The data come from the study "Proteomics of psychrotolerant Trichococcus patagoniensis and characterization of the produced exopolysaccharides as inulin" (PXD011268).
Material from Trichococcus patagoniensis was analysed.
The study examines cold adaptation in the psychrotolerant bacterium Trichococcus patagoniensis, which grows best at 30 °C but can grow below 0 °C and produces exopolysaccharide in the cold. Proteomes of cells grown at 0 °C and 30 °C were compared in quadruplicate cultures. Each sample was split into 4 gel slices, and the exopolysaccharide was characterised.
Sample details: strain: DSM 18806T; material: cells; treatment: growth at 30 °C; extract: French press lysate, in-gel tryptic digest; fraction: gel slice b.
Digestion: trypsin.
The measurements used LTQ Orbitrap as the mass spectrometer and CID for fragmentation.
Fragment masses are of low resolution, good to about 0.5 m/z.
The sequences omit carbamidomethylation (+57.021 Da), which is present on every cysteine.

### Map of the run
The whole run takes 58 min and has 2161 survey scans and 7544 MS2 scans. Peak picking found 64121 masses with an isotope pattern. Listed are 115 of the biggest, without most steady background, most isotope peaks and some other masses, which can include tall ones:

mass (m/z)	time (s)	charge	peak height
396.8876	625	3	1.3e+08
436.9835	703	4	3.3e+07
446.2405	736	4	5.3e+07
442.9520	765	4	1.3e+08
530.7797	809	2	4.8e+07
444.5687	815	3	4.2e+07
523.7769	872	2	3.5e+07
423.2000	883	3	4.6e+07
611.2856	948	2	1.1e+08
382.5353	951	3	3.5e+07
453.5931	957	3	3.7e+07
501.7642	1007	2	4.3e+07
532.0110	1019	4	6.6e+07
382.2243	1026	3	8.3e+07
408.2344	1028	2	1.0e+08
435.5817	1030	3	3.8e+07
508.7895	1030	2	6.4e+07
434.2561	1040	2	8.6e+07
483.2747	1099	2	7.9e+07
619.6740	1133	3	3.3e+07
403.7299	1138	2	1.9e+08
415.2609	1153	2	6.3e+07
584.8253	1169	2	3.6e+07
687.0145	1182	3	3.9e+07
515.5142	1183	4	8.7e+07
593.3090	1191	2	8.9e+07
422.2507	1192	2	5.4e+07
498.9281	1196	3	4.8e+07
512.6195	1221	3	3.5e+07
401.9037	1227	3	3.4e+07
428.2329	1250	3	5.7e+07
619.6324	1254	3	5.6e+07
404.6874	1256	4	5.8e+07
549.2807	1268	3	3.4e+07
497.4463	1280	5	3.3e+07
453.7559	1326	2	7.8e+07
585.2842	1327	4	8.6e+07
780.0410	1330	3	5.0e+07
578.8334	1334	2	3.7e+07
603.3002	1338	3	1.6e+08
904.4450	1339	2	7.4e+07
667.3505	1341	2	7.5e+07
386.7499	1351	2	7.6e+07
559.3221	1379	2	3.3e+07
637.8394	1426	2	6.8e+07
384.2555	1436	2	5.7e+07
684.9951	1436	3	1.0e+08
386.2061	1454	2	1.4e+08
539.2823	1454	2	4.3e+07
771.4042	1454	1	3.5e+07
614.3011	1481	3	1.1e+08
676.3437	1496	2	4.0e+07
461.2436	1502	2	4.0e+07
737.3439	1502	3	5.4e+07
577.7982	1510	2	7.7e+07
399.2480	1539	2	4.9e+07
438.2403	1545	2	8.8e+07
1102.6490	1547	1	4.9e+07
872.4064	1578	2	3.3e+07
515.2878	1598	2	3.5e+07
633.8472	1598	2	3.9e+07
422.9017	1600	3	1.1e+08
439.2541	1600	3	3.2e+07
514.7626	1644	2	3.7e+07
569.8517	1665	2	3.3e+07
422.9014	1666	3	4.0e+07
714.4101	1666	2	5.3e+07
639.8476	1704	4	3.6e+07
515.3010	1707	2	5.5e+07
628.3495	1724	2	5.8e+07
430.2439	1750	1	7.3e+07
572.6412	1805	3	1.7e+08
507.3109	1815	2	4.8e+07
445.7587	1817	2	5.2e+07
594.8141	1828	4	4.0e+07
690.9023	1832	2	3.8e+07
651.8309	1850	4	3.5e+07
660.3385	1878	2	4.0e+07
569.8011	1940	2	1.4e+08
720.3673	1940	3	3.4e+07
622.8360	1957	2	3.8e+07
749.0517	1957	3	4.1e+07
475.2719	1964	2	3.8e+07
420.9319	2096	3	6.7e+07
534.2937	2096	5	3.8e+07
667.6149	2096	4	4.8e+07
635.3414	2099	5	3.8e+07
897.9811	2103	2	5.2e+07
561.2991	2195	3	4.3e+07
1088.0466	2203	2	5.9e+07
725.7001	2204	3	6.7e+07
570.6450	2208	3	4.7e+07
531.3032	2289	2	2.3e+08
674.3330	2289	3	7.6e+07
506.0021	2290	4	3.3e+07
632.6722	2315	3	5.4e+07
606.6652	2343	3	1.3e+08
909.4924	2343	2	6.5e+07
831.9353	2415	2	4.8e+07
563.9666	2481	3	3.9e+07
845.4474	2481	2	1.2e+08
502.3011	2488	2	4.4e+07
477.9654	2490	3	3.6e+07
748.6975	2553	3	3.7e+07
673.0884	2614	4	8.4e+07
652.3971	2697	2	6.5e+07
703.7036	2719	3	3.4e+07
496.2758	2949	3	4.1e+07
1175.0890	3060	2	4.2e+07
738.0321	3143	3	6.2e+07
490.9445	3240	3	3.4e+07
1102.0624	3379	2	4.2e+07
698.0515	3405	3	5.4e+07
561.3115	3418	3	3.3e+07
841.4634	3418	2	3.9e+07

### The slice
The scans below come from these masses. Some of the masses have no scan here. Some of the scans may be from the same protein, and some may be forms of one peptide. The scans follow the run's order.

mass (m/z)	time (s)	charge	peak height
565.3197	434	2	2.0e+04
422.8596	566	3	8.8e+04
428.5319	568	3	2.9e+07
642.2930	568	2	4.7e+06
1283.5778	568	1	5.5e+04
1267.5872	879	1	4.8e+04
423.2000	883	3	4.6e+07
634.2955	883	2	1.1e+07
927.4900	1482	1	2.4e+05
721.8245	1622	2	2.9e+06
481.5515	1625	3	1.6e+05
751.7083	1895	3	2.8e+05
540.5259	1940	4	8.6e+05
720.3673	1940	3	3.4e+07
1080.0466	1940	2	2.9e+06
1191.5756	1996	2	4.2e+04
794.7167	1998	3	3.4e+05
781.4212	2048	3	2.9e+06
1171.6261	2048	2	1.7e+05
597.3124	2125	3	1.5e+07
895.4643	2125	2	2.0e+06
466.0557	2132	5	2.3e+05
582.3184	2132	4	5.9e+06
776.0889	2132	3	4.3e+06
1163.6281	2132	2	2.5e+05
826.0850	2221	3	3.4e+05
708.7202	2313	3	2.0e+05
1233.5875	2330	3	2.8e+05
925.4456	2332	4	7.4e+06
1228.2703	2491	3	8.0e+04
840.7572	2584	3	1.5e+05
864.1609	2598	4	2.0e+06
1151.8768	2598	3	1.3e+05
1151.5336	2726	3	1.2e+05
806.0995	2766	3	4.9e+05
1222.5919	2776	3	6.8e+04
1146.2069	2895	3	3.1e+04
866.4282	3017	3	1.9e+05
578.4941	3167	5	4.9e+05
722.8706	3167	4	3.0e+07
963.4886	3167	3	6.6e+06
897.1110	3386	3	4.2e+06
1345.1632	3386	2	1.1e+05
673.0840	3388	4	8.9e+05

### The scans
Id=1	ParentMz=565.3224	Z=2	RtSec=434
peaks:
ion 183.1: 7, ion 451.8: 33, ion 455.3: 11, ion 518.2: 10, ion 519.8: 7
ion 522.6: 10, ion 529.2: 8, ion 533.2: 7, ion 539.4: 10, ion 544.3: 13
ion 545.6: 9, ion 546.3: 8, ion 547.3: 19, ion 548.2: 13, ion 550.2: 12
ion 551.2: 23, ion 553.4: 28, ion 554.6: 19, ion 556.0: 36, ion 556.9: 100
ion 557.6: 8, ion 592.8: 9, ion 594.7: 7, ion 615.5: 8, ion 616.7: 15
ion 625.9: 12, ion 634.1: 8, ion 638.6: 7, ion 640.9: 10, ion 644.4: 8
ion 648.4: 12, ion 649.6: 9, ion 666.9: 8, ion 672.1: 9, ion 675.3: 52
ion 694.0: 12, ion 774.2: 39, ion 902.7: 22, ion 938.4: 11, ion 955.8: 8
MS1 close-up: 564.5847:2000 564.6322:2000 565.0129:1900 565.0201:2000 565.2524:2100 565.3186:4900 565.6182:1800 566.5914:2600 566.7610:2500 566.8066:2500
Annotation: y4 = 546.3, y5 = 675.3, y6 = 774.2, y7 = 902.7, y7++ = 451.8, b4 = 455.3, y4-NH3 = 529.2, b8-NH3 = 938.4, precursor-H2O++ = 556.0
Peptide candidates:
1. NLKVEKQDR (confident, 99%)

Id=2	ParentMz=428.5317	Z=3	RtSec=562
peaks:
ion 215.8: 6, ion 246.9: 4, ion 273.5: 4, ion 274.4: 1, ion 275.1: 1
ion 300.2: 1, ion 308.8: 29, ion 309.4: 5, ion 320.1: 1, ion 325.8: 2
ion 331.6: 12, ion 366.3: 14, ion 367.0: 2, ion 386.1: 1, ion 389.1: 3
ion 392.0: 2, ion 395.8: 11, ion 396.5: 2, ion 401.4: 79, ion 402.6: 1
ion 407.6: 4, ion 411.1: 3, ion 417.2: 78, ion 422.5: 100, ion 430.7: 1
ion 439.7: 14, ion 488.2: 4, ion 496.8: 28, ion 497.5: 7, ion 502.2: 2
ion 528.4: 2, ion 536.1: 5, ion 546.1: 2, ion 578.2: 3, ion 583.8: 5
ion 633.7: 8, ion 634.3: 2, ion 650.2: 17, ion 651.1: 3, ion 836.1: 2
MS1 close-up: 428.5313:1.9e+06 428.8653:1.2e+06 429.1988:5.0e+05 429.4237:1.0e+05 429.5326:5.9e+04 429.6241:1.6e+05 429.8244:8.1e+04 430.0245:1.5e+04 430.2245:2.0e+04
Annotation: y3++ = 215.8, y5++ = 308.8, y6++ = 366.3, y7++ = 439.7, y8+++ = 331.6, y9++ = 578.2, b3-NH3 = 389.1, b4-NH3 = 536.1, b5-H2O = 650.2, y8++ or b8-H2O++ = 496.8, precursor-H2O+++ = 422.5, b5-H2O 13C = 651.1
Peptide candidates:
1. QYNM[Oxidation]DADRVR (confident, 99%)

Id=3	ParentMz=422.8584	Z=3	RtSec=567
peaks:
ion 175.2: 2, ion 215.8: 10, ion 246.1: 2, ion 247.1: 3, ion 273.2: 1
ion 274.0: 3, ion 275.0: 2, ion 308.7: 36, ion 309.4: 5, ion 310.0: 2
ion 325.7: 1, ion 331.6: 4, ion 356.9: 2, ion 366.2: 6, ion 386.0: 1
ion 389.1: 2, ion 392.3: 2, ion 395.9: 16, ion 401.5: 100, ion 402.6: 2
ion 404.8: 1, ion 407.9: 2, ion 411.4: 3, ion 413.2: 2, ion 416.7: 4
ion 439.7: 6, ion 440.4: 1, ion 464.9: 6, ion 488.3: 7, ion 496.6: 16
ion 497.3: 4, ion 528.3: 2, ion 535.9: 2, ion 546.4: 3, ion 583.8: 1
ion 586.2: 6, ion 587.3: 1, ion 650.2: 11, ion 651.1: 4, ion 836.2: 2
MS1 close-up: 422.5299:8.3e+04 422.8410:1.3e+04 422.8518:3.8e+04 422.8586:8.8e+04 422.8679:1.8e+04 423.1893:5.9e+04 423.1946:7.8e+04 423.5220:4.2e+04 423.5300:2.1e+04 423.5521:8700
Compared with scan 2, this peptide measures about 17.02 Da lighter. The peaks in common include that scan's y3++, y5++, y6++, y7++ and y8+++.
Annotation: y2 = 274.0, y3++ = 215.8, y5++ = 308.7, y6++ = 366.2, y7++ = 439.7, y8++ = 496.6, y8+++ = 331.6, y3-NH3 = 413.2, a2 = 247.1
Peptide candidates:
1. [Gln->pyro-Glu]-QYNM[Oxidation]DADRVR (confident, 99%)

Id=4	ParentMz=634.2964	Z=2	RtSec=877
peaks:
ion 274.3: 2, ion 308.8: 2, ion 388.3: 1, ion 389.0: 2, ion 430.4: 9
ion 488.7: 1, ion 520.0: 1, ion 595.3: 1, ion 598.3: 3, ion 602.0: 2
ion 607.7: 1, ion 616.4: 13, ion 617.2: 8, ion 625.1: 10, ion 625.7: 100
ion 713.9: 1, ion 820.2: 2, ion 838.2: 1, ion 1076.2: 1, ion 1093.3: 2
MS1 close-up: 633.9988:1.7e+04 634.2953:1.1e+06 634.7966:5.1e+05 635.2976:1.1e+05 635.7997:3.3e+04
Annotation: y3 = 430.4, y5 = 616.4, y5++ = 308.8, b7 = 838.2, y5-H2O = 598.3, b3-NH3 = 389.0, b7-H2O = 820.2, precursor-H2O++ = 625.7
Peptide candidates:
1. QYNMDADRVR (confident, 99%)

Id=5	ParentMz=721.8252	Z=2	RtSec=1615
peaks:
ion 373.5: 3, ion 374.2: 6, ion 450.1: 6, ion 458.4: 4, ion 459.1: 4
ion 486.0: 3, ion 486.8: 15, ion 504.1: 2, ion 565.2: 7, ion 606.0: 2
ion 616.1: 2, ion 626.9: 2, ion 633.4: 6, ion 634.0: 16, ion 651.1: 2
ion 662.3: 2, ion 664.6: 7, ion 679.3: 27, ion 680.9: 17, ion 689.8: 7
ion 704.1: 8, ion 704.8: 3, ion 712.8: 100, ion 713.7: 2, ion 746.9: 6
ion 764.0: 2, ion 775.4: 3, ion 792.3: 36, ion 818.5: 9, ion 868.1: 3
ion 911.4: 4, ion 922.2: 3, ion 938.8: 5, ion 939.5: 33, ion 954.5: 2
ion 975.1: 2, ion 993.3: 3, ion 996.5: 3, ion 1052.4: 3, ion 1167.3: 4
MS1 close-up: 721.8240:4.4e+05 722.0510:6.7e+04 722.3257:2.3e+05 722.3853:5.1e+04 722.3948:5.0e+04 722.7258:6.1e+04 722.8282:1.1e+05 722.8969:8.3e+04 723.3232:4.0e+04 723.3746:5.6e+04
Annotation: y3 = 450.1, y4 = 565.2, y5 = 679.3, y6 = 792.3, y7 = 939.5, y8 = 1052.4, b4 = 504.1, b5 = 651.1, b8 = 993.3, y5-NH3 = 662.3, y6-NH3 = 775.4, b5-H2O = 633.4, precursor-H2O++ = 712.8
Peptide candidates:
1. QM[Oxidation]DLFLNDM[Oxidation]QR (confident, 99%)

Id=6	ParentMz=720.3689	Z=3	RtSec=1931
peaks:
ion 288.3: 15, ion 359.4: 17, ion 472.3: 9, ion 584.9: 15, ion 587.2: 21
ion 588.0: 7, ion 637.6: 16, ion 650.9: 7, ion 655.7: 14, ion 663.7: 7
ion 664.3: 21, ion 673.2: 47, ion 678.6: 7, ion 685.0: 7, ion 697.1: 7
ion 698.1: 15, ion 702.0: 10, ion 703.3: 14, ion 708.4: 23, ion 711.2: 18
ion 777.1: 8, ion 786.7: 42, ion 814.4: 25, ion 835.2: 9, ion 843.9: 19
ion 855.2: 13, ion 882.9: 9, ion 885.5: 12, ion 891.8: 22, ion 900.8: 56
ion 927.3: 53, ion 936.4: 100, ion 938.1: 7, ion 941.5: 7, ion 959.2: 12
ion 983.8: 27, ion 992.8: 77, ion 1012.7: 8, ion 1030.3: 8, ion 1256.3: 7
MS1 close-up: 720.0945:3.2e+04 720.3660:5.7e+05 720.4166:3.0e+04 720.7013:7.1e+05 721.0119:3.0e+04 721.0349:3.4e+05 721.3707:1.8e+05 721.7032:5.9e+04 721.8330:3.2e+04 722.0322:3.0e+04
Annotation: y2 = 288.3, y3 = 359.4, y4 = 472.3, y5 = 587.2, y7 = 814.4, y8 = 885.5, b10 = 1030.3, b12++ = 637.6, b13++ = 673.2, b17++ = 900.8, b18++ = 936.4, b19++ = 992.8, b9-H2O = 941.5, b13-H2O++ = 664.3, b16-H2O++ = 835.2, b18-H2O++ = 927.3, b19-H2O++ = 983.8, y15++ or b15++ = 786.7, y18++ or b9 = 959.2
Peptide candidates:
1. ELEESKTAAADEAVQDLALR (confident, 99%)

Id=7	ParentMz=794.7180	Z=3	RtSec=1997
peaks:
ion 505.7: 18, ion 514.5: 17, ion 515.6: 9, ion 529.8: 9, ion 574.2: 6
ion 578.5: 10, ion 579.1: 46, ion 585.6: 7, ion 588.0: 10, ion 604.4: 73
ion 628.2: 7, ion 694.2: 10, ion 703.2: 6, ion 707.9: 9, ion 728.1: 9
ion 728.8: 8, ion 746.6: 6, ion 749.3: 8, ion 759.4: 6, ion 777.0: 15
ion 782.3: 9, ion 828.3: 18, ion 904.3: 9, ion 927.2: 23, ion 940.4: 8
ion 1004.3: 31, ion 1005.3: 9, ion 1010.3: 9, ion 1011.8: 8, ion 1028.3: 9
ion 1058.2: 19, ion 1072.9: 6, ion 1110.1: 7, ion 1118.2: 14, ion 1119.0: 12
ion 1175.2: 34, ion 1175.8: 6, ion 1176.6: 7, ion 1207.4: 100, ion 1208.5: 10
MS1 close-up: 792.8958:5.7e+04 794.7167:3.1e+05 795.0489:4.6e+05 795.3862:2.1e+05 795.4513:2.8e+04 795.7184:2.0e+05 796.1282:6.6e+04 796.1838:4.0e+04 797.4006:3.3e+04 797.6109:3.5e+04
Annotation: y6 = 703.2, y10 = 1207.4, y10++ = 604.4, y12++ = 728.1, b8 = 828.3, b9 = 927.2, b10 = 1028.3, b10++ = 514.5, b11 = 1175.2, b11++ = 588.0, b16++ = 904.3, b17++ = 940.4, b18++ = 1004.3, b10-H2O = 1010.3, b10-H2O++ = 505.7, b11-H2O++ = 579.1, y10 13C = 1208.5
Peptide candidates:
1. AGEEKDVVVTFPEDYQAEDLK (confident, 99%)

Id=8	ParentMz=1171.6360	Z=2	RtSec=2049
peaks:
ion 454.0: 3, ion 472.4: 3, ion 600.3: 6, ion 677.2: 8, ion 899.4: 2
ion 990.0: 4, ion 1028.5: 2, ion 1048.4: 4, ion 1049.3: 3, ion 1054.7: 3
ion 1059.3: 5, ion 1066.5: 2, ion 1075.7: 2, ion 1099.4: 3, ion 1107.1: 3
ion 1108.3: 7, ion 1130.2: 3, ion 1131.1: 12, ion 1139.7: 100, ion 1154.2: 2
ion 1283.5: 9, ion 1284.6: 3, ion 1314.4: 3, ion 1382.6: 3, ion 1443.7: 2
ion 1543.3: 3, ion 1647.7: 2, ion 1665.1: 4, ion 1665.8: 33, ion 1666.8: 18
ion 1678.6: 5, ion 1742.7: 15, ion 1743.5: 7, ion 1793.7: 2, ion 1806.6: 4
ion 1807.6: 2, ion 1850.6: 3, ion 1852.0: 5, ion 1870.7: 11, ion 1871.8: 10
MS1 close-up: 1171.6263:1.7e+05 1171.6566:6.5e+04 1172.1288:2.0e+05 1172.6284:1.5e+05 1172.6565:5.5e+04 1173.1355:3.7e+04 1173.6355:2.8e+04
Annotation: y5 = 600.3, y8 = 899.4, y9 = 1028.5, y10 = 1099.4, y12 = 1283.5, y13 = 1382.6, y15 = 1665.8, y16 = 1793.7, y18++ = 990.0, b6 = 677.2, b9 = 1059.3, b12 = 1314.4, b16 = 1742.7, b17 = 1870.7, y4-H2O = 454.0, y15-H2O = 1647.7, b10-H2O = 1154.2, y12 13C = 1284.6, y15 13C = 1666.8, b16 13C = 1743.5, b17 13C = 1871.8
Peptide candidates:
1. SM[Oxidation]EKGQPWVIAAEVTVKPEVK (confident, 99%)

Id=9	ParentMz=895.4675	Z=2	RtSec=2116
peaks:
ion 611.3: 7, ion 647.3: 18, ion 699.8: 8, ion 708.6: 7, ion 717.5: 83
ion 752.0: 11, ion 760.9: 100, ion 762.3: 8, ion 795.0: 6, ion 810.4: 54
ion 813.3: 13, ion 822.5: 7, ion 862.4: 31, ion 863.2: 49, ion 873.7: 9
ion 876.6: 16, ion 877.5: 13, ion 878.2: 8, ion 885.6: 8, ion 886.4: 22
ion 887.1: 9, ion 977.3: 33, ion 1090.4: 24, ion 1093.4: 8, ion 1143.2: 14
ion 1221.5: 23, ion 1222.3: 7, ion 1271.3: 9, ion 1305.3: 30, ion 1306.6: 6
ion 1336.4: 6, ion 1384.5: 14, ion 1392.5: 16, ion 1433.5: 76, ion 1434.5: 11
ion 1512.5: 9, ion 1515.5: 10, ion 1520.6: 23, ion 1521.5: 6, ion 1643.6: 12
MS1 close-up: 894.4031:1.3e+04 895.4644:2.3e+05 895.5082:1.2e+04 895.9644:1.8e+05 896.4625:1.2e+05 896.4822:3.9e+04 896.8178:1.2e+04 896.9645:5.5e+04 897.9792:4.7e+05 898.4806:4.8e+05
Annotation: y5 = 647.3, y6 = 762.3, y7 = 876.6, y8 = 977.3, y9 = 1090.4, y10 = 1221.5, y10++ = 611.3, y11 = 1336.4, y12 = 1433.5, y12++ = 717.5, y13 = 1520.6, y13++ = 760.9, y14++ = 810.4, b8 = 813.3, b11 = 1143.2, b13 = 1384.5, b14 = 1515.5, b15 = 1643.6, b15++ = 822.5, b8-H2O = 795.0, precursor-H2O++ = 886.4, y12 13C = 1434.5, y13 13C = 1521.5
Peptide candidates:
1. GLVSPDMLTNDIQMKK (confident, 99%)

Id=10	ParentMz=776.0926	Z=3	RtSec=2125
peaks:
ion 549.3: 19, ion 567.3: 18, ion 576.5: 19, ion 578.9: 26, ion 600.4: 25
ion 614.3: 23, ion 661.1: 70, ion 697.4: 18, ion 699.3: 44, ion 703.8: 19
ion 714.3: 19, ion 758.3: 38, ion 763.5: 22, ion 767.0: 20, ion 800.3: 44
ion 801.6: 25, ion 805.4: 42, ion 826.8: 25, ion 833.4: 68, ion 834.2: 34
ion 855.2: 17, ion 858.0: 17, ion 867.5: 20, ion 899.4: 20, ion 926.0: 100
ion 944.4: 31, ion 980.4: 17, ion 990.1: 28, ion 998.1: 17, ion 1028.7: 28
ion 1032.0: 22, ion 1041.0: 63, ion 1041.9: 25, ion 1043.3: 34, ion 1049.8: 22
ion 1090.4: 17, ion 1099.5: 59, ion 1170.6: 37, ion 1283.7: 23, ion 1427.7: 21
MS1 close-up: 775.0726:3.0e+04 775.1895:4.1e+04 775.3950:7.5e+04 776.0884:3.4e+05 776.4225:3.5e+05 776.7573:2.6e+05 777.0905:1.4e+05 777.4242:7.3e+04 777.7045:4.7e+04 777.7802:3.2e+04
Against scan 8, the neutral mass is about 16.00 Da lighter. The peaks in common include that scan's y5, y8, y9, y10, y12 and y18++. Moved by the same mass: scan 8's b6 to 661.1, b9 to 1043.3.
Annotation: y5 = 600.4, y6 = 699.3, y7 = 800.3, y8 = 899.4, y9 = 1028.7, y10 = 1099.5, y11 = 1170.6, y12 = 1283.7, y15++ = 833.4, y17++ = 926.0, y18++ = 990.1, b6 = 661.1, b7 = 758.3, b8 = 944.4, b9 = 1043.3, b10++ = 578.9, b11++ = 614.3, b13 = 1427.7, b13++ = 714.3, b19++ = 1041.0, b20++ = 1090.4, b15-H2O++ = 805.4, b16-H2O++ = 855.2, b19-H2O++ = 1032.0
Peptide candidates:
1. SMEKGQPWVIAAEVTVKPEVK (confident, 99%)

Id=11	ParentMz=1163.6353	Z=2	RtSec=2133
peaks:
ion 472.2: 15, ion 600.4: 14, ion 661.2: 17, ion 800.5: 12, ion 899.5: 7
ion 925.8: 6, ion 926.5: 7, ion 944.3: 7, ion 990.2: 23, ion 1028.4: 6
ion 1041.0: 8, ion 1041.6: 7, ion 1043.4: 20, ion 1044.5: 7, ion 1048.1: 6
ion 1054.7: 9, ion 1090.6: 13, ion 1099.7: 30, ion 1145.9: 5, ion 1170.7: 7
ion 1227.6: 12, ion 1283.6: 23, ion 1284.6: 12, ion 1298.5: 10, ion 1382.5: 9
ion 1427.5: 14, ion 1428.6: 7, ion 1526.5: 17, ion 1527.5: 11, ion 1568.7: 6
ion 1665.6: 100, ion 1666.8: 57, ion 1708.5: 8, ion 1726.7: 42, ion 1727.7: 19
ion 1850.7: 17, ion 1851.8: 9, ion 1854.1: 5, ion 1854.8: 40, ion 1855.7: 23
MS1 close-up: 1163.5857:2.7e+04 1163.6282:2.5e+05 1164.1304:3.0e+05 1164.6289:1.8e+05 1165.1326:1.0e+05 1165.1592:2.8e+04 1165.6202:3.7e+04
Same neutral mass as scan 10, at another charge and at about the same time. Recurring here: that scan's y7, y8, y9, y10, y11, y12, y17++ and y18++.
Annotation: y4 = 472.2, y5 = 600.4, y7 = 800.5, y8 = 899.5, y9 = 1028.4, y10 = 1099.7, y11 = 1170.7, y12 = 1283.6, y13 = 1382.5, y14 = 1568.7, y15 = 1665.6, y17 = 1850.7, y17++ = 925.8, y18++ = 990.2, y19++ = 1054.7, b6 = 661.2, b8 = 944.3, b9 = 1043.4, b11 = 1227.6, b12 = 1298.5, b13 = 1427.5, b14 = 1526.5, b16 = 1726.7, b17 = 1854.8, b19++ = 1041.0, b20++ = 1090.6, b16-H2O = 1708.5, b9 13C = 1044.5, y12 13C = 1284.6, b13 13C = 1428.6, b14 13C = 1527.5, y15 13C = 1666.8, b16 13C = 1727.7, y17 13C = 1851.8, b17 13C = 1855.7
Peptide candidates:
1. SMEKGQPWVIAAEVTVKPEVK (confident, 99%)

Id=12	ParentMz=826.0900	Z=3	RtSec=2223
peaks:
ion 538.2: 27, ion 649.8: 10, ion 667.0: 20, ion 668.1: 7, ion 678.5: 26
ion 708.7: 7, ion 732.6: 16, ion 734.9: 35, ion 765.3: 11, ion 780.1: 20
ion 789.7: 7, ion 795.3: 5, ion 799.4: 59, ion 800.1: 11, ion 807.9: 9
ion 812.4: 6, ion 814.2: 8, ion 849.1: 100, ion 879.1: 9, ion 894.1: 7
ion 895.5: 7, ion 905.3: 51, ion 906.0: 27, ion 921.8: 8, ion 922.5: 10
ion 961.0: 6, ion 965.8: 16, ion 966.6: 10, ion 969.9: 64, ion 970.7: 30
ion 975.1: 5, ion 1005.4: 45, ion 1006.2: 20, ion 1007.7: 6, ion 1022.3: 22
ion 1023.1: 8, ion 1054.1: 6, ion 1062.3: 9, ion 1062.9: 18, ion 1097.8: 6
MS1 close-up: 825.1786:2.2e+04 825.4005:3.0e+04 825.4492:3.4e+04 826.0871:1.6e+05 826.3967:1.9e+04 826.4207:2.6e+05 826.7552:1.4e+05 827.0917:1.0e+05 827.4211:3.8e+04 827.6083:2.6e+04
Annotation: y8 = 1022.3, y12++ = 734.9, y13++ = 799.4, y14++ = 849.1, y15++ = 905.3, y16++ = 969.9, y17++ = 1005.4, y18++ = 1062.9, y18+++ = 708.7, y19++ = 1097.8, y20+++ = 765.3, b7 = 667.0, b8 = 780.1, b9 = 879.1, b13++ or y11++ = 678.5, b7 13C = 668.1, y8 13C = 1023.1
Peptide candidates:
1. [Gln->pyro-Glu]-QAVANAEIVELPHVMVHDEVHR (fairly confident, 90%)

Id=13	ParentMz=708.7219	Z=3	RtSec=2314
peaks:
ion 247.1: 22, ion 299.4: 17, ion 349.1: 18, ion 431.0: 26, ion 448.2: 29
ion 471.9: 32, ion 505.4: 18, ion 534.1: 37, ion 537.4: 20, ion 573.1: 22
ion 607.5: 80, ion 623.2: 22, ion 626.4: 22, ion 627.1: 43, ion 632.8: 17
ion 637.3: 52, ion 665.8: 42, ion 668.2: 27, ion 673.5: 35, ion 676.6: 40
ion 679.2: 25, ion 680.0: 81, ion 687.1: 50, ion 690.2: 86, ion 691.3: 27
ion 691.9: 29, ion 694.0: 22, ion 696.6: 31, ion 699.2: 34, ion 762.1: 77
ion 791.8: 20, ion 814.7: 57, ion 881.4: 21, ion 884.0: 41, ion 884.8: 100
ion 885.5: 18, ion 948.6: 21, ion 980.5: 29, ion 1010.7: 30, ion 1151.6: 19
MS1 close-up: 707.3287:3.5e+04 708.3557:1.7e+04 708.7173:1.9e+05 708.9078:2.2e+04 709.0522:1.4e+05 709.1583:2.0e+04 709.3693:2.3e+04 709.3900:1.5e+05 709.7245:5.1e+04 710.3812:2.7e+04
Annotation: none
Peptide candidates: no confident match

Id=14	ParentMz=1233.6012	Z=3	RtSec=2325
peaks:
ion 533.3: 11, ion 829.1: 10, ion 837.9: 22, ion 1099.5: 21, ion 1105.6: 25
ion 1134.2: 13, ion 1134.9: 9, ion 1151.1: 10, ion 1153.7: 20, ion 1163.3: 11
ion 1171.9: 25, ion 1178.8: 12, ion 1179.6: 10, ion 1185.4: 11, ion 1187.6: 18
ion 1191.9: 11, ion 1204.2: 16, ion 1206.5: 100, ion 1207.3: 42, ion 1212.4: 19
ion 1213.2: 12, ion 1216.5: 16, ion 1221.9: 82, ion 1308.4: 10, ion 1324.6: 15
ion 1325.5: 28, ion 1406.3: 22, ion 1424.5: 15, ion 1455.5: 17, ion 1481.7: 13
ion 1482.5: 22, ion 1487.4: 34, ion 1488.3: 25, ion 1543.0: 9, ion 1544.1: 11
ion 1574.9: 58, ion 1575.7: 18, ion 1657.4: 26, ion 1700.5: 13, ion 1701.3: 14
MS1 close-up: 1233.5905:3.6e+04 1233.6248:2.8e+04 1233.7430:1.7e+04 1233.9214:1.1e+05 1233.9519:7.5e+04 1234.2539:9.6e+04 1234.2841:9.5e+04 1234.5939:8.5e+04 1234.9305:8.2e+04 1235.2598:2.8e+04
Annotation: y4 = 533.3, y11 = 1325.5, y14++ = 837.9, y20++ = 1153.7, y21++ = 1204.2, y23++ = 1324.6, y24++ = 1406.3, y25++ = 1487.4, y26++ = 1544.1, y28++ = 1657.4, y28+++ = 1105.6, y30+++ = 1171.9, b21++ = 1187.6, y11-NH3 = 1308.4, b21-H2O++ = 1178.8, b26-H2O++ = 1481.7, b28-H2O++ = 1574.9, b29+++ or y28-H2O+++ = 1099.5, y12 or b25-H2O++ = 1424.5
Peptide candidates:
1. QGISPELYYQITGTTEKDLHVQM[Oxidation]ESDADERTK (fairly confident, 90%)

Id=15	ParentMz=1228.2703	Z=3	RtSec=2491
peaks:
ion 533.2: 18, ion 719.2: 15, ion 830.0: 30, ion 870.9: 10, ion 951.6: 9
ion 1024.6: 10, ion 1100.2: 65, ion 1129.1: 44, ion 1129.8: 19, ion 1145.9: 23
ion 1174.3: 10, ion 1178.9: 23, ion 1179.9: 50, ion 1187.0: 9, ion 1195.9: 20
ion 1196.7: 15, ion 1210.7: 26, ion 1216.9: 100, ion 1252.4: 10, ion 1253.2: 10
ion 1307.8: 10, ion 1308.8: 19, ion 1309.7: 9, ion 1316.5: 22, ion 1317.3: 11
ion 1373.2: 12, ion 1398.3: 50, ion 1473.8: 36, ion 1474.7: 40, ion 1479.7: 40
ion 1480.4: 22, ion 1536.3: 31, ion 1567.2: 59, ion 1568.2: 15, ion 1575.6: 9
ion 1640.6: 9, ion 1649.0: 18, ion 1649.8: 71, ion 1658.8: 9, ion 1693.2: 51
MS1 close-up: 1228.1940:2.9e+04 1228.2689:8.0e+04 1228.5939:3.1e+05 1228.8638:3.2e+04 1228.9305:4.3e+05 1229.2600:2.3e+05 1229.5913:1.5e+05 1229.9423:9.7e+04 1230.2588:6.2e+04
Against scan 14, the neutral mass is about 15.99 Da lighter. Shared peaks include that scan's y4. Shifted by that mass, divided by the ion's charge: that scan's y21++ to 1195.9, y23++ to 1316.5, y24++ to 1398.3, y25++ to 1479.7, y26++ to 1536.3.
Annotation: y4 = 533.2, y6 = 719.2, y14 = 1658.8, y16++ = 951.6, y21++ = 1195.9, y22++ = 1252.4, y23++ = 1316.5, y24++ = 1398.3, y25++ = 1479.7, y26++ = 1536.3, y26+++ = 1024.6, y28++ = 1649.8, y28+++ = 1100.2, y29++ = 1693.2, b28++ = 1575.6, b26-H2O++ = 1473.8, y29+++ or b20-H2O++ = 1129.1, y20++ or b30+++ = 1145.9, b21-H2O++ or b21-NH3++ = 1178.9
Peptide candidates:
1. QGISPELYYQITGTTEKDLHVQMESDADERTK (fairly confident, 90%)

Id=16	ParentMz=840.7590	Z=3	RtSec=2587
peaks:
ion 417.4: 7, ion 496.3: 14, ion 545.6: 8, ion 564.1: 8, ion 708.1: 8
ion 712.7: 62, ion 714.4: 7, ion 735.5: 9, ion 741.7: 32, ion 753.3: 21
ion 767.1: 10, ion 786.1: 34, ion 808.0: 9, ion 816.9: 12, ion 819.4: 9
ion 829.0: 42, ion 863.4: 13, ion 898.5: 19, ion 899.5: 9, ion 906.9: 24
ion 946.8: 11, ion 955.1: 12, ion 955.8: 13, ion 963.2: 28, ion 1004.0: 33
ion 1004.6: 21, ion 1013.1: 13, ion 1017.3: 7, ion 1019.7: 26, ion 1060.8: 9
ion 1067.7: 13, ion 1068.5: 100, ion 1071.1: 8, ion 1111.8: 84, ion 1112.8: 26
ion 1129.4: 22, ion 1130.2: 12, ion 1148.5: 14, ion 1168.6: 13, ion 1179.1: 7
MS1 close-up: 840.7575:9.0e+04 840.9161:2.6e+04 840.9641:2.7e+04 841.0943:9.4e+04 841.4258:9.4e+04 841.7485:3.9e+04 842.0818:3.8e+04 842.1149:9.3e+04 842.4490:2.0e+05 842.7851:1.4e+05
Relative to scan 15, the neutral mass is about 1162.53 Da lighter. Shifted by that mass, divided by the ion's charge: that scan's y14 to 496.3 (y4 here), y23++ to 735.5 (y13++ here), y24++ to 816.9 (y14++ here), y25++ to 898.5 (y15++ here), y26++ to 955.1 (y16++ here).
Annotation: y4 = 496.3, y13++ = 735.5, y14++ = 816.9, y15++ = 898.5, y16++ = 955.1, y17++ = 1019.7, y18++ = 1068.5, y18+++ = 712.7, y19++ = 1111.8, y19+++ = 741.7, b17++ = 955.8, b18++ = 1013.1, y14-H2O++ = 808.0, b18-H2O++ = 1004.0, b19-H2O++ = 1060.8
Peptide candidates:
1. QGISPELYYQITGTTEKDLHVQ (confident, 99%)

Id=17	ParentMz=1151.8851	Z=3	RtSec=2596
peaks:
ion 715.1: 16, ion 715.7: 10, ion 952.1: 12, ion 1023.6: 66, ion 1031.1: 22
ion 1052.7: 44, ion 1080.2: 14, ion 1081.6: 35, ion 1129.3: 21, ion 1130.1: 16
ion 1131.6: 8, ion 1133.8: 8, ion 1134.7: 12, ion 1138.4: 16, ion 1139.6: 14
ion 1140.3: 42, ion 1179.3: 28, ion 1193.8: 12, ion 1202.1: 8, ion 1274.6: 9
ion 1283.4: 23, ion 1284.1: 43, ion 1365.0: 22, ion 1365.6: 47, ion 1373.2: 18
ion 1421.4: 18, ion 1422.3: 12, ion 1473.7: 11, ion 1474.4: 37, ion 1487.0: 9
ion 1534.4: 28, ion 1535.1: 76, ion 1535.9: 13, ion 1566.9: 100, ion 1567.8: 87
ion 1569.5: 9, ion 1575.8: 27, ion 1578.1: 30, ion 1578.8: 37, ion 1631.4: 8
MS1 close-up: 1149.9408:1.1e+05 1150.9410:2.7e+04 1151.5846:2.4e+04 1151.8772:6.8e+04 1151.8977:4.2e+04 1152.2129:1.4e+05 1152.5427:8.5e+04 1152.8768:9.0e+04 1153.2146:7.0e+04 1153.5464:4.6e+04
Against scan 15, this peptide measures about 229.16 Da lighter. The peaks in common include scan 15's b28++. Moved by the same mass, divided by the ion's charge: that scan's y21++ to 1081.6 (y19++ here), y23++ to 1202.1 (y21++ here), y24++ to 1284.1 (y22++ here), y25++ to 1365.6 (y23++ here), y28++ to 1535.1 (y26++ here).
Annotation: y9 = 1080.2, y16++ = 952.1, y18++ = 1031.1, y19++ = 1081.6, y21++ = 1202.1, y22++ = 1284.1, y23++ = 1365.6, y26++ = 1535.1, y27++ = 1578.1, y27+++ = 1052.7, b28++ = 1575.8, b26-H2O++ = 1473.7, b28-H2O++ = 1566.9, b29-H2O++ = 1631.4, y26+++ or a9 = 1023.6, b20-H2O++ or y20-H2O++ = 1129.3, b20++ or y20++ = 1138.4, b11-H2O or y22-H2O++ = 1274.6, b24-NH3++ or b24-H2O++ = 1373.2
Peptide candidates:
1. QGISPELYYQITGTTEKDLHVQMESDADER (fairly confident, 90%)

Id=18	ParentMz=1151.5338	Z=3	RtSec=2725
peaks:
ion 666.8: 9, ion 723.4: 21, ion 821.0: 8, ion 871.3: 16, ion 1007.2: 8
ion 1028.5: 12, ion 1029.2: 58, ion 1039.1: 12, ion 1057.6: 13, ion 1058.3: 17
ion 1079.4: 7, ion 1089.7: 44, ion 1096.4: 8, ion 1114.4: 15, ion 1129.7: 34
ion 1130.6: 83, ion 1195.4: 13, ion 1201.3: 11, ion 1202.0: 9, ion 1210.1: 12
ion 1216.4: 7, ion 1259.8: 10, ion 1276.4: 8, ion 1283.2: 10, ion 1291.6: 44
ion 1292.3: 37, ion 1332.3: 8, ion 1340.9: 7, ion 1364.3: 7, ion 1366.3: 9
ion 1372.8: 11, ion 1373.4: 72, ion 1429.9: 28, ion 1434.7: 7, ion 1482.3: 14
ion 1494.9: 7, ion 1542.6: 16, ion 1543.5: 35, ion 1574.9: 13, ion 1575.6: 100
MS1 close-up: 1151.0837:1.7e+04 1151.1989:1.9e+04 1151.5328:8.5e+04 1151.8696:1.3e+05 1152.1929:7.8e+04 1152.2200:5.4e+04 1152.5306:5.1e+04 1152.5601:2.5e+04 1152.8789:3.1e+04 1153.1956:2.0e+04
Annotation: y9 = 1096.4, y10 = 1195.4, y11 = 1332.3, y11++ = 666.8, y12++ = 723.4, y18++ = 1039.1, y19++ = 1089.7, y21++ = 1210.1, y22++ = 1291.6, y23++ = 1373.4, y24++ = 1429.9, y26+++ = 1029.2, b8 = 871.3, b20++ = 1129.7, b26++ = 1482.3, b28++ = 1575.6, y9-NH3 = 1079.4, y21-H2O++ = 1201.3, y23-H2O++ = 1364.3, y26++ or y13-H2O = 1542.6
Peptide candidates:
1. [Gln->pyro-Glu]-QGISPELYYQITGTTEKDLHVQM[Oxidation]ESDADER (fairly confident, 90%)

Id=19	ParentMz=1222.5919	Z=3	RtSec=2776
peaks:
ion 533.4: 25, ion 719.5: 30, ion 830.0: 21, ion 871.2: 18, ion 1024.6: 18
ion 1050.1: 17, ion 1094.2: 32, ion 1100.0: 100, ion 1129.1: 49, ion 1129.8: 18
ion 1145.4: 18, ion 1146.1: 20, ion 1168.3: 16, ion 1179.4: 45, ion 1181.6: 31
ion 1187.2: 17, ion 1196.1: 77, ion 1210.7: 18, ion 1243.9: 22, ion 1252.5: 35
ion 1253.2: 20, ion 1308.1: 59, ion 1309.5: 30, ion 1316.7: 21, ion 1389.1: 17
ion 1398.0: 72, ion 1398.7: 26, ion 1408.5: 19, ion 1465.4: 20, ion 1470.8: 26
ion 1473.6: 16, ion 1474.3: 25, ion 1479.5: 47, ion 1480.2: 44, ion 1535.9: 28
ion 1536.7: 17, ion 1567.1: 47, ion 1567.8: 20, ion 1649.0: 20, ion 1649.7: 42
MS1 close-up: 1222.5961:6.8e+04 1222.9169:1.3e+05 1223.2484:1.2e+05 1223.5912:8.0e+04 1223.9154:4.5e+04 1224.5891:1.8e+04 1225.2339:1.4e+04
Relative to scan 15, the neutral mass is about 17.04 Da lighter. The peaks in common include scan 15's y21++, y22++, y23++, y24++, y25++, y26+++, y28++ and y28+++. Shifted by that mass, divided by the ion's charge: scan 15's b28++ to 1567.1.
Annotation: y4 = 533.4, y6 = 719.5, y10 = 1181.6, y11 = 1309.5, y21++ = 1196.1, y22++ = 1252.5, y23++ = 1316.7, y24++ = 1398.0, y25++ = 1479.5, y26+++ = 1024.6, y28++ = 1649.7, y28+++ = 1100.0, y29+++ = 1129.1, b8 = 871.2, b20++ = 1129.8, b21++ = 1179.4, b26++ = 1474.3, b28++ = 1567.1, y21-H2O++ = 1187.2, y25-H2O++ = 1470.8, b26-H2O++ = 1465.4, y20++ or b10-NH3 = 1145.4
Peptide candidates:
1. [Gln->pyro-Glu]-QGISPELYYQITGTTEKDLHVQMESDADERTK (fairly confident, 90%)

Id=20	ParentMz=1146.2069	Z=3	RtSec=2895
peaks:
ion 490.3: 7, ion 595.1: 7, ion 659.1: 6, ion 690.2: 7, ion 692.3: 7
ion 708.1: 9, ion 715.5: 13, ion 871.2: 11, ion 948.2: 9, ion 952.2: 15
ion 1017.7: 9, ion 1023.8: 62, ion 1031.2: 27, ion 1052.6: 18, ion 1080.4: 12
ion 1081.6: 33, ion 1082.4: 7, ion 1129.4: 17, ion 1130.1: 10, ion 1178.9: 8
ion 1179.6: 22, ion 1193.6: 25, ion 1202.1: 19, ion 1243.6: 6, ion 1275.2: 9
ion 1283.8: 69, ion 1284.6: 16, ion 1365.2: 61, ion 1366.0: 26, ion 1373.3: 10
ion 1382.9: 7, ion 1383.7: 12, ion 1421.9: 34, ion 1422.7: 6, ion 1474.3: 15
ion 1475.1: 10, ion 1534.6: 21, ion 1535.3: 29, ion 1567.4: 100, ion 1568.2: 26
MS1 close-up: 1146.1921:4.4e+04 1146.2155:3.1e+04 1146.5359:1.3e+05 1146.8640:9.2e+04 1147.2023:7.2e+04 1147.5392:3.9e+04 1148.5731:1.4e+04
Relative to scan 18, this peptide measures about 15.98 Da lighter. Shared peaks include that scan's b8. Shifted by that mass, divided by the ion's charge: that scan's b26++ to 1474.3, b28++ to 1567.4, y9 to 1080.4, y11++ to 659.1, y18++ to 1031.2.
Annotation: y4 = 490.3, y6 = 692.3, y8 = 952.2, y9 = 1080.4, y11++ = 659.1, y18++ = 1031.2, y19++ = 1081.6, y21++ = 1202.1, y22++ = 1283.8, y23++ = 1365.2, y24++ = 1421.9, y24+++ = 948.2, y26+++ = 1023.8, b6 = 595.1, b7 = 708.1, b8 = 871.2, b21++ = 1178.9, b22++ = 1243.6, b24++ = 1373.3, b26++ = 1474.3, b28++ = 1567.4, b7-H2O = 690.2, y12++ or y19-H2O+++ = 715.5, y27+++ or b19-NH3++ = 1052.6, b14 or y26++ = 1534.6
Peptide candidates:
1. [Gln->pyro-Glu]-QGISPELYYQITGTTEKDLHVQMESDADER (confident, 99%)

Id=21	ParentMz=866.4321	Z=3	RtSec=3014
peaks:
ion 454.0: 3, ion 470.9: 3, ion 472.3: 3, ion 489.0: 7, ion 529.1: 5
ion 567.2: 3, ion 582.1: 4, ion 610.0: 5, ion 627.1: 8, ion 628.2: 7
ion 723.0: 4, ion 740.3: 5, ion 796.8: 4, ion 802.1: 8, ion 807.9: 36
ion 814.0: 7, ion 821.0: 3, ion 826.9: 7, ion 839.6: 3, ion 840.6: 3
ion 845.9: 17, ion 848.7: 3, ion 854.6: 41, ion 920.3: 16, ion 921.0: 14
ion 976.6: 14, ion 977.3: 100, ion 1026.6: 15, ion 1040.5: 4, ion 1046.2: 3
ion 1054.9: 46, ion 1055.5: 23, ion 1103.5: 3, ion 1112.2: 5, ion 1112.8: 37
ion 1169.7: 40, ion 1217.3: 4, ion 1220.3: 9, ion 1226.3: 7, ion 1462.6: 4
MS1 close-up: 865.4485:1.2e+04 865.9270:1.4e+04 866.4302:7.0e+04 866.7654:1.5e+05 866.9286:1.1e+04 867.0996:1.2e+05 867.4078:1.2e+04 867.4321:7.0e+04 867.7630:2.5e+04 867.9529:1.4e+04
Annotation: y9++ = 567.2, y12 = 1462.6, y15++ = 920.3, y16++ = 977.3, y17++ = 1026.6, y18++ = 1054.9, y19++ = 1112.8, y20++ = 1169.7, y21++ = 1220.3, y21+++ = 814.0, b5 = 489.0, b22++ = 1226.3, y12-H2O++ = 723.0, y21-H2O+++ = 807.9, b5-NH3 = 472.3, b8-H2O = 740.3, b22-H2O++ = 1217.3
Peptide candidates:
1. TGTNDGVLTFEISEEIIKQEMDK (confident, 99%)

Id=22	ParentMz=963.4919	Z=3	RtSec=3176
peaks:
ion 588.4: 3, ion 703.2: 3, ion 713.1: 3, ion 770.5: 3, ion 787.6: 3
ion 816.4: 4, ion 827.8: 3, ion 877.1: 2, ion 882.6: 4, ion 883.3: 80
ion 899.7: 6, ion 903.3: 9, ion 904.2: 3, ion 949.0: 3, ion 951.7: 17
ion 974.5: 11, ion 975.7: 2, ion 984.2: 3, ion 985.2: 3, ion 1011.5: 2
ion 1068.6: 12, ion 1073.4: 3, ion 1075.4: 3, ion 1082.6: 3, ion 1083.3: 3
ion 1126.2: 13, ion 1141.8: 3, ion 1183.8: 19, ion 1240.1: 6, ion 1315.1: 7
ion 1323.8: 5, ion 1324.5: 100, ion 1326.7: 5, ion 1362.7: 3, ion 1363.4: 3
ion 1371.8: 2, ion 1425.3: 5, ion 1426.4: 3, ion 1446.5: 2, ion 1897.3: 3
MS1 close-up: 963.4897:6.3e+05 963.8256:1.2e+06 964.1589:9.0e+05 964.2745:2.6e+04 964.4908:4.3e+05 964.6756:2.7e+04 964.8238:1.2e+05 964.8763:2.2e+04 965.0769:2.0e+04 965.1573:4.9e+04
Annotation: y5 = 588.4, y6 = 703.2, y7 = 816.4, y8 = 903.3, y9 = 974.5, y10 = 1073.4, y13 = 1446.5, y19++ = 1068.6, y20++ = 1126.2, y21++ = 1183.8, y22++ = 1240.1, y24++ = 1324.5, y24+++ = 883.3, y24-H2O++ = 1315.1, b9-H2O = 1011.5, b10-NH3 = 1083.3, b12-NH3 = 1326.7, b14-H2O++ = 770.5, b17-H2O++ = 949.0, b25-H2O++ = 1362.7, y8 13C = 904.2
Peptide candidates:
1. QLPALDDEFAKDVDEEVASLDELKAK (confident, 99%)

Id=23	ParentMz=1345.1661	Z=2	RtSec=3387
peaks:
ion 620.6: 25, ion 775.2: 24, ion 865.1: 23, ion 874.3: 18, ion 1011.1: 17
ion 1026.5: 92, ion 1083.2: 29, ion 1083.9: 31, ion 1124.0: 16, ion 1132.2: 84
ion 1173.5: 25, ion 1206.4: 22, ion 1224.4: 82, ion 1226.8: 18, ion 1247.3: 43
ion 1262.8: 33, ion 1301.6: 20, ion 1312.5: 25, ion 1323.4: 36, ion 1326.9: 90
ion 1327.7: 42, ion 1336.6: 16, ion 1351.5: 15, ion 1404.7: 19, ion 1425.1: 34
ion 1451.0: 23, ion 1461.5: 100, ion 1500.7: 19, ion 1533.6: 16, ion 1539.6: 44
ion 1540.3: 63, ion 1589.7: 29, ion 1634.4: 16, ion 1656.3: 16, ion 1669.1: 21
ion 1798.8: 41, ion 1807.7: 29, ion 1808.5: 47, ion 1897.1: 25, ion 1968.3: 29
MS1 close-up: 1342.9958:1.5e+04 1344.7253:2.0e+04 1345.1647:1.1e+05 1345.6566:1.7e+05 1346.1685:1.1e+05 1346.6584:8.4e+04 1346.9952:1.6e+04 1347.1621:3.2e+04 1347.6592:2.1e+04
Compared with scan 22, this peptide measures about 199.14 Da lighter. Shifted by that mass, divided by the ion's charge: scan 22's y9 to 775.2 (y7 here), y10 to 874.3 (y8 here), y13 to 1247.3 (y11 here), y20++ to 1026.5 (y18++ here), y21++ to 1083.9 (y19++ here).
Annotation: y7 = 775.2, y8 = 874.3, y10 = 1132.2, y11 = 1247.3, y13 = 1461.5, y14 = 1589.7, y16 = 1807.7, y18++ = 1026.5, y19++ = 1083.9, y22++ = 1224.4, b8-NH3 = 865.1, b10-NH3 = 1083.2, b14-H2O = 1539.6
Peptide candidates:
1. QLPALDDEFAKDVDEEVASLDELK (fairly confident, 90%)

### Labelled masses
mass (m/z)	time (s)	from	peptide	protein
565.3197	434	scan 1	NLKVEKQDR	tig
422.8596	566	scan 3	[Gln->pyro-Glu]-QYNM[Oxidation]DADRVR	tig
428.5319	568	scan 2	QYNM[Oxidation]DADRVR	tig
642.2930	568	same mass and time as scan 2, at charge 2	QYNM[Oxidation]DADRVR	tig
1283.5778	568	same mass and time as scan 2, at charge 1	QYNM[Oxidation]DADRVR	tig
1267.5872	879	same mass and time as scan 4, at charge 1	QYNMDADRVR	tig
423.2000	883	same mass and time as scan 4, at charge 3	QYNMDADRVR	tig
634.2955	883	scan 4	QYNMDADRVR	tig
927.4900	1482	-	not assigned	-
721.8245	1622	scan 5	QM[Oxidation]DLFLNDM[Oxidation]QR	tig
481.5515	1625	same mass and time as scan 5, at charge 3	QM[Oxidation]DLFLNDM[Oxidation]QR	tig
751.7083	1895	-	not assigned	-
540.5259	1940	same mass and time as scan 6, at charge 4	ELEESKTAAADEAVQDLALR	tig
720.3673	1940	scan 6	ELEESKTAAADEAVQDLALR	tig
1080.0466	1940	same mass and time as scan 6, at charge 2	ELEESKTAAADEAVQDLALR	tig
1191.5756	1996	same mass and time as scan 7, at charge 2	AGEEKDVVVTFPEDYQAEDLK	tig
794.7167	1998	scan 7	AGEEKDVVVTFPEDYQAEDLK	tig
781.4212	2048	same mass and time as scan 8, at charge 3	SM[Oxidation]EKGQPWVIAAEVTVKPEVK	tig
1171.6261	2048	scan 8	SM[Oxidation]EKGQPWVIAAEVTVKPEVK	tig
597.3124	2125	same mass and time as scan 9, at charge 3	GLVSPDMLTNDIQMKK	tig
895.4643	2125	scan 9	GLVSPDMLTNDIQMKK	tig
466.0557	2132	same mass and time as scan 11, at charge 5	SMEKGQPWVIAAEVTVKPEVK	tig
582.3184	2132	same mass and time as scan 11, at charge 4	SMEKGQPWVIAAEVTVKPEVK	tig
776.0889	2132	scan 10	SMEKGQPWVIAAEVTVKPEVK	tig
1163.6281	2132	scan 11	SMEKGQPWVIAAEVTVKPEVK	tig
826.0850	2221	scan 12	[Gln->pyro-Glu]-QAVANAEIVELPHVMVHDEVHR	tig
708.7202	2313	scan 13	not assigned	-
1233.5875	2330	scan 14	QGISPELYYQITGTTEKDLHVQM[Oxidation]ESDADERTK	tig
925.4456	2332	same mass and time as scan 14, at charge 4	QGISPELYYQITGTTEKDLHVQM[Oxidation]ESDADERTK	tig
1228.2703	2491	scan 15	QGISPELYYQITGTTEKDLHVQMESDADERTK	tig
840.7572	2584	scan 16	QGISPELYYQITGTTEKDLHVQ	tig
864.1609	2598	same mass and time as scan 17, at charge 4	QGISPELYYQITGTTEKDLHVQMESDADER	tig
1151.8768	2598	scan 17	QGISPELYYQITGTTEKDLHVQMESDADER	tig
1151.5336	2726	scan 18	[Gln->pyro-Glu]-QGISPELYYQITGTTEKDLHVQM[Oxidation]ESDADER	tig
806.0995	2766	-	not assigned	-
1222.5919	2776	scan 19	[Gln->pyro-Glu]-QGISPELYYQITGTTEKDLHVQMESDADERTK	tig
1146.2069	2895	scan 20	[Gln->pyro-Glu]-QGISPELYYQITGTTEKDLHVQMESDADER	tig
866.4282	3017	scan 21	TGTNDGVLTFEISEEIIKQEMDK	tig
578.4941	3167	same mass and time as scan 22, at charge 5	QLPALDDEFAKDVDEEVASLDELKAK	tig
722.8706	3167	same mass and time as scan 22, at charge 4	QLPALDDEFAKDVDEEVASLDELKAK	tig
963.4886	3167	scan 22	QLPALDDEFAKDVDEEVASLDELKAK	tig
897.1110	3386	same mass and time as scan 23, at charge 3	QLPALDDEFAKDVDEEVASLDELK	tig
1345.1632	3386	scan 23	QLPALDDEFAKDVDEEVASLDELK	tig
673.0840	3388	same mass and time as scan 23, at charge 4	QLPALDDEFAKDVDEEVASLDELK	tig

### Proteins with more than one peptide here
- Scans 1, 2, 3, 4, 5, 6, 7, 8, 9, 10, 11, 12, 14, 15, 16, 17, 18, 19, 20, 21, 22 and 23: 14 peptides of Trigger factor (tig, A0A2T5ILQ5). These scans cover residues 8-30, 97-117, 123-131, 208-228, 245-270, 274-358 and 389-414 of its 426 residues.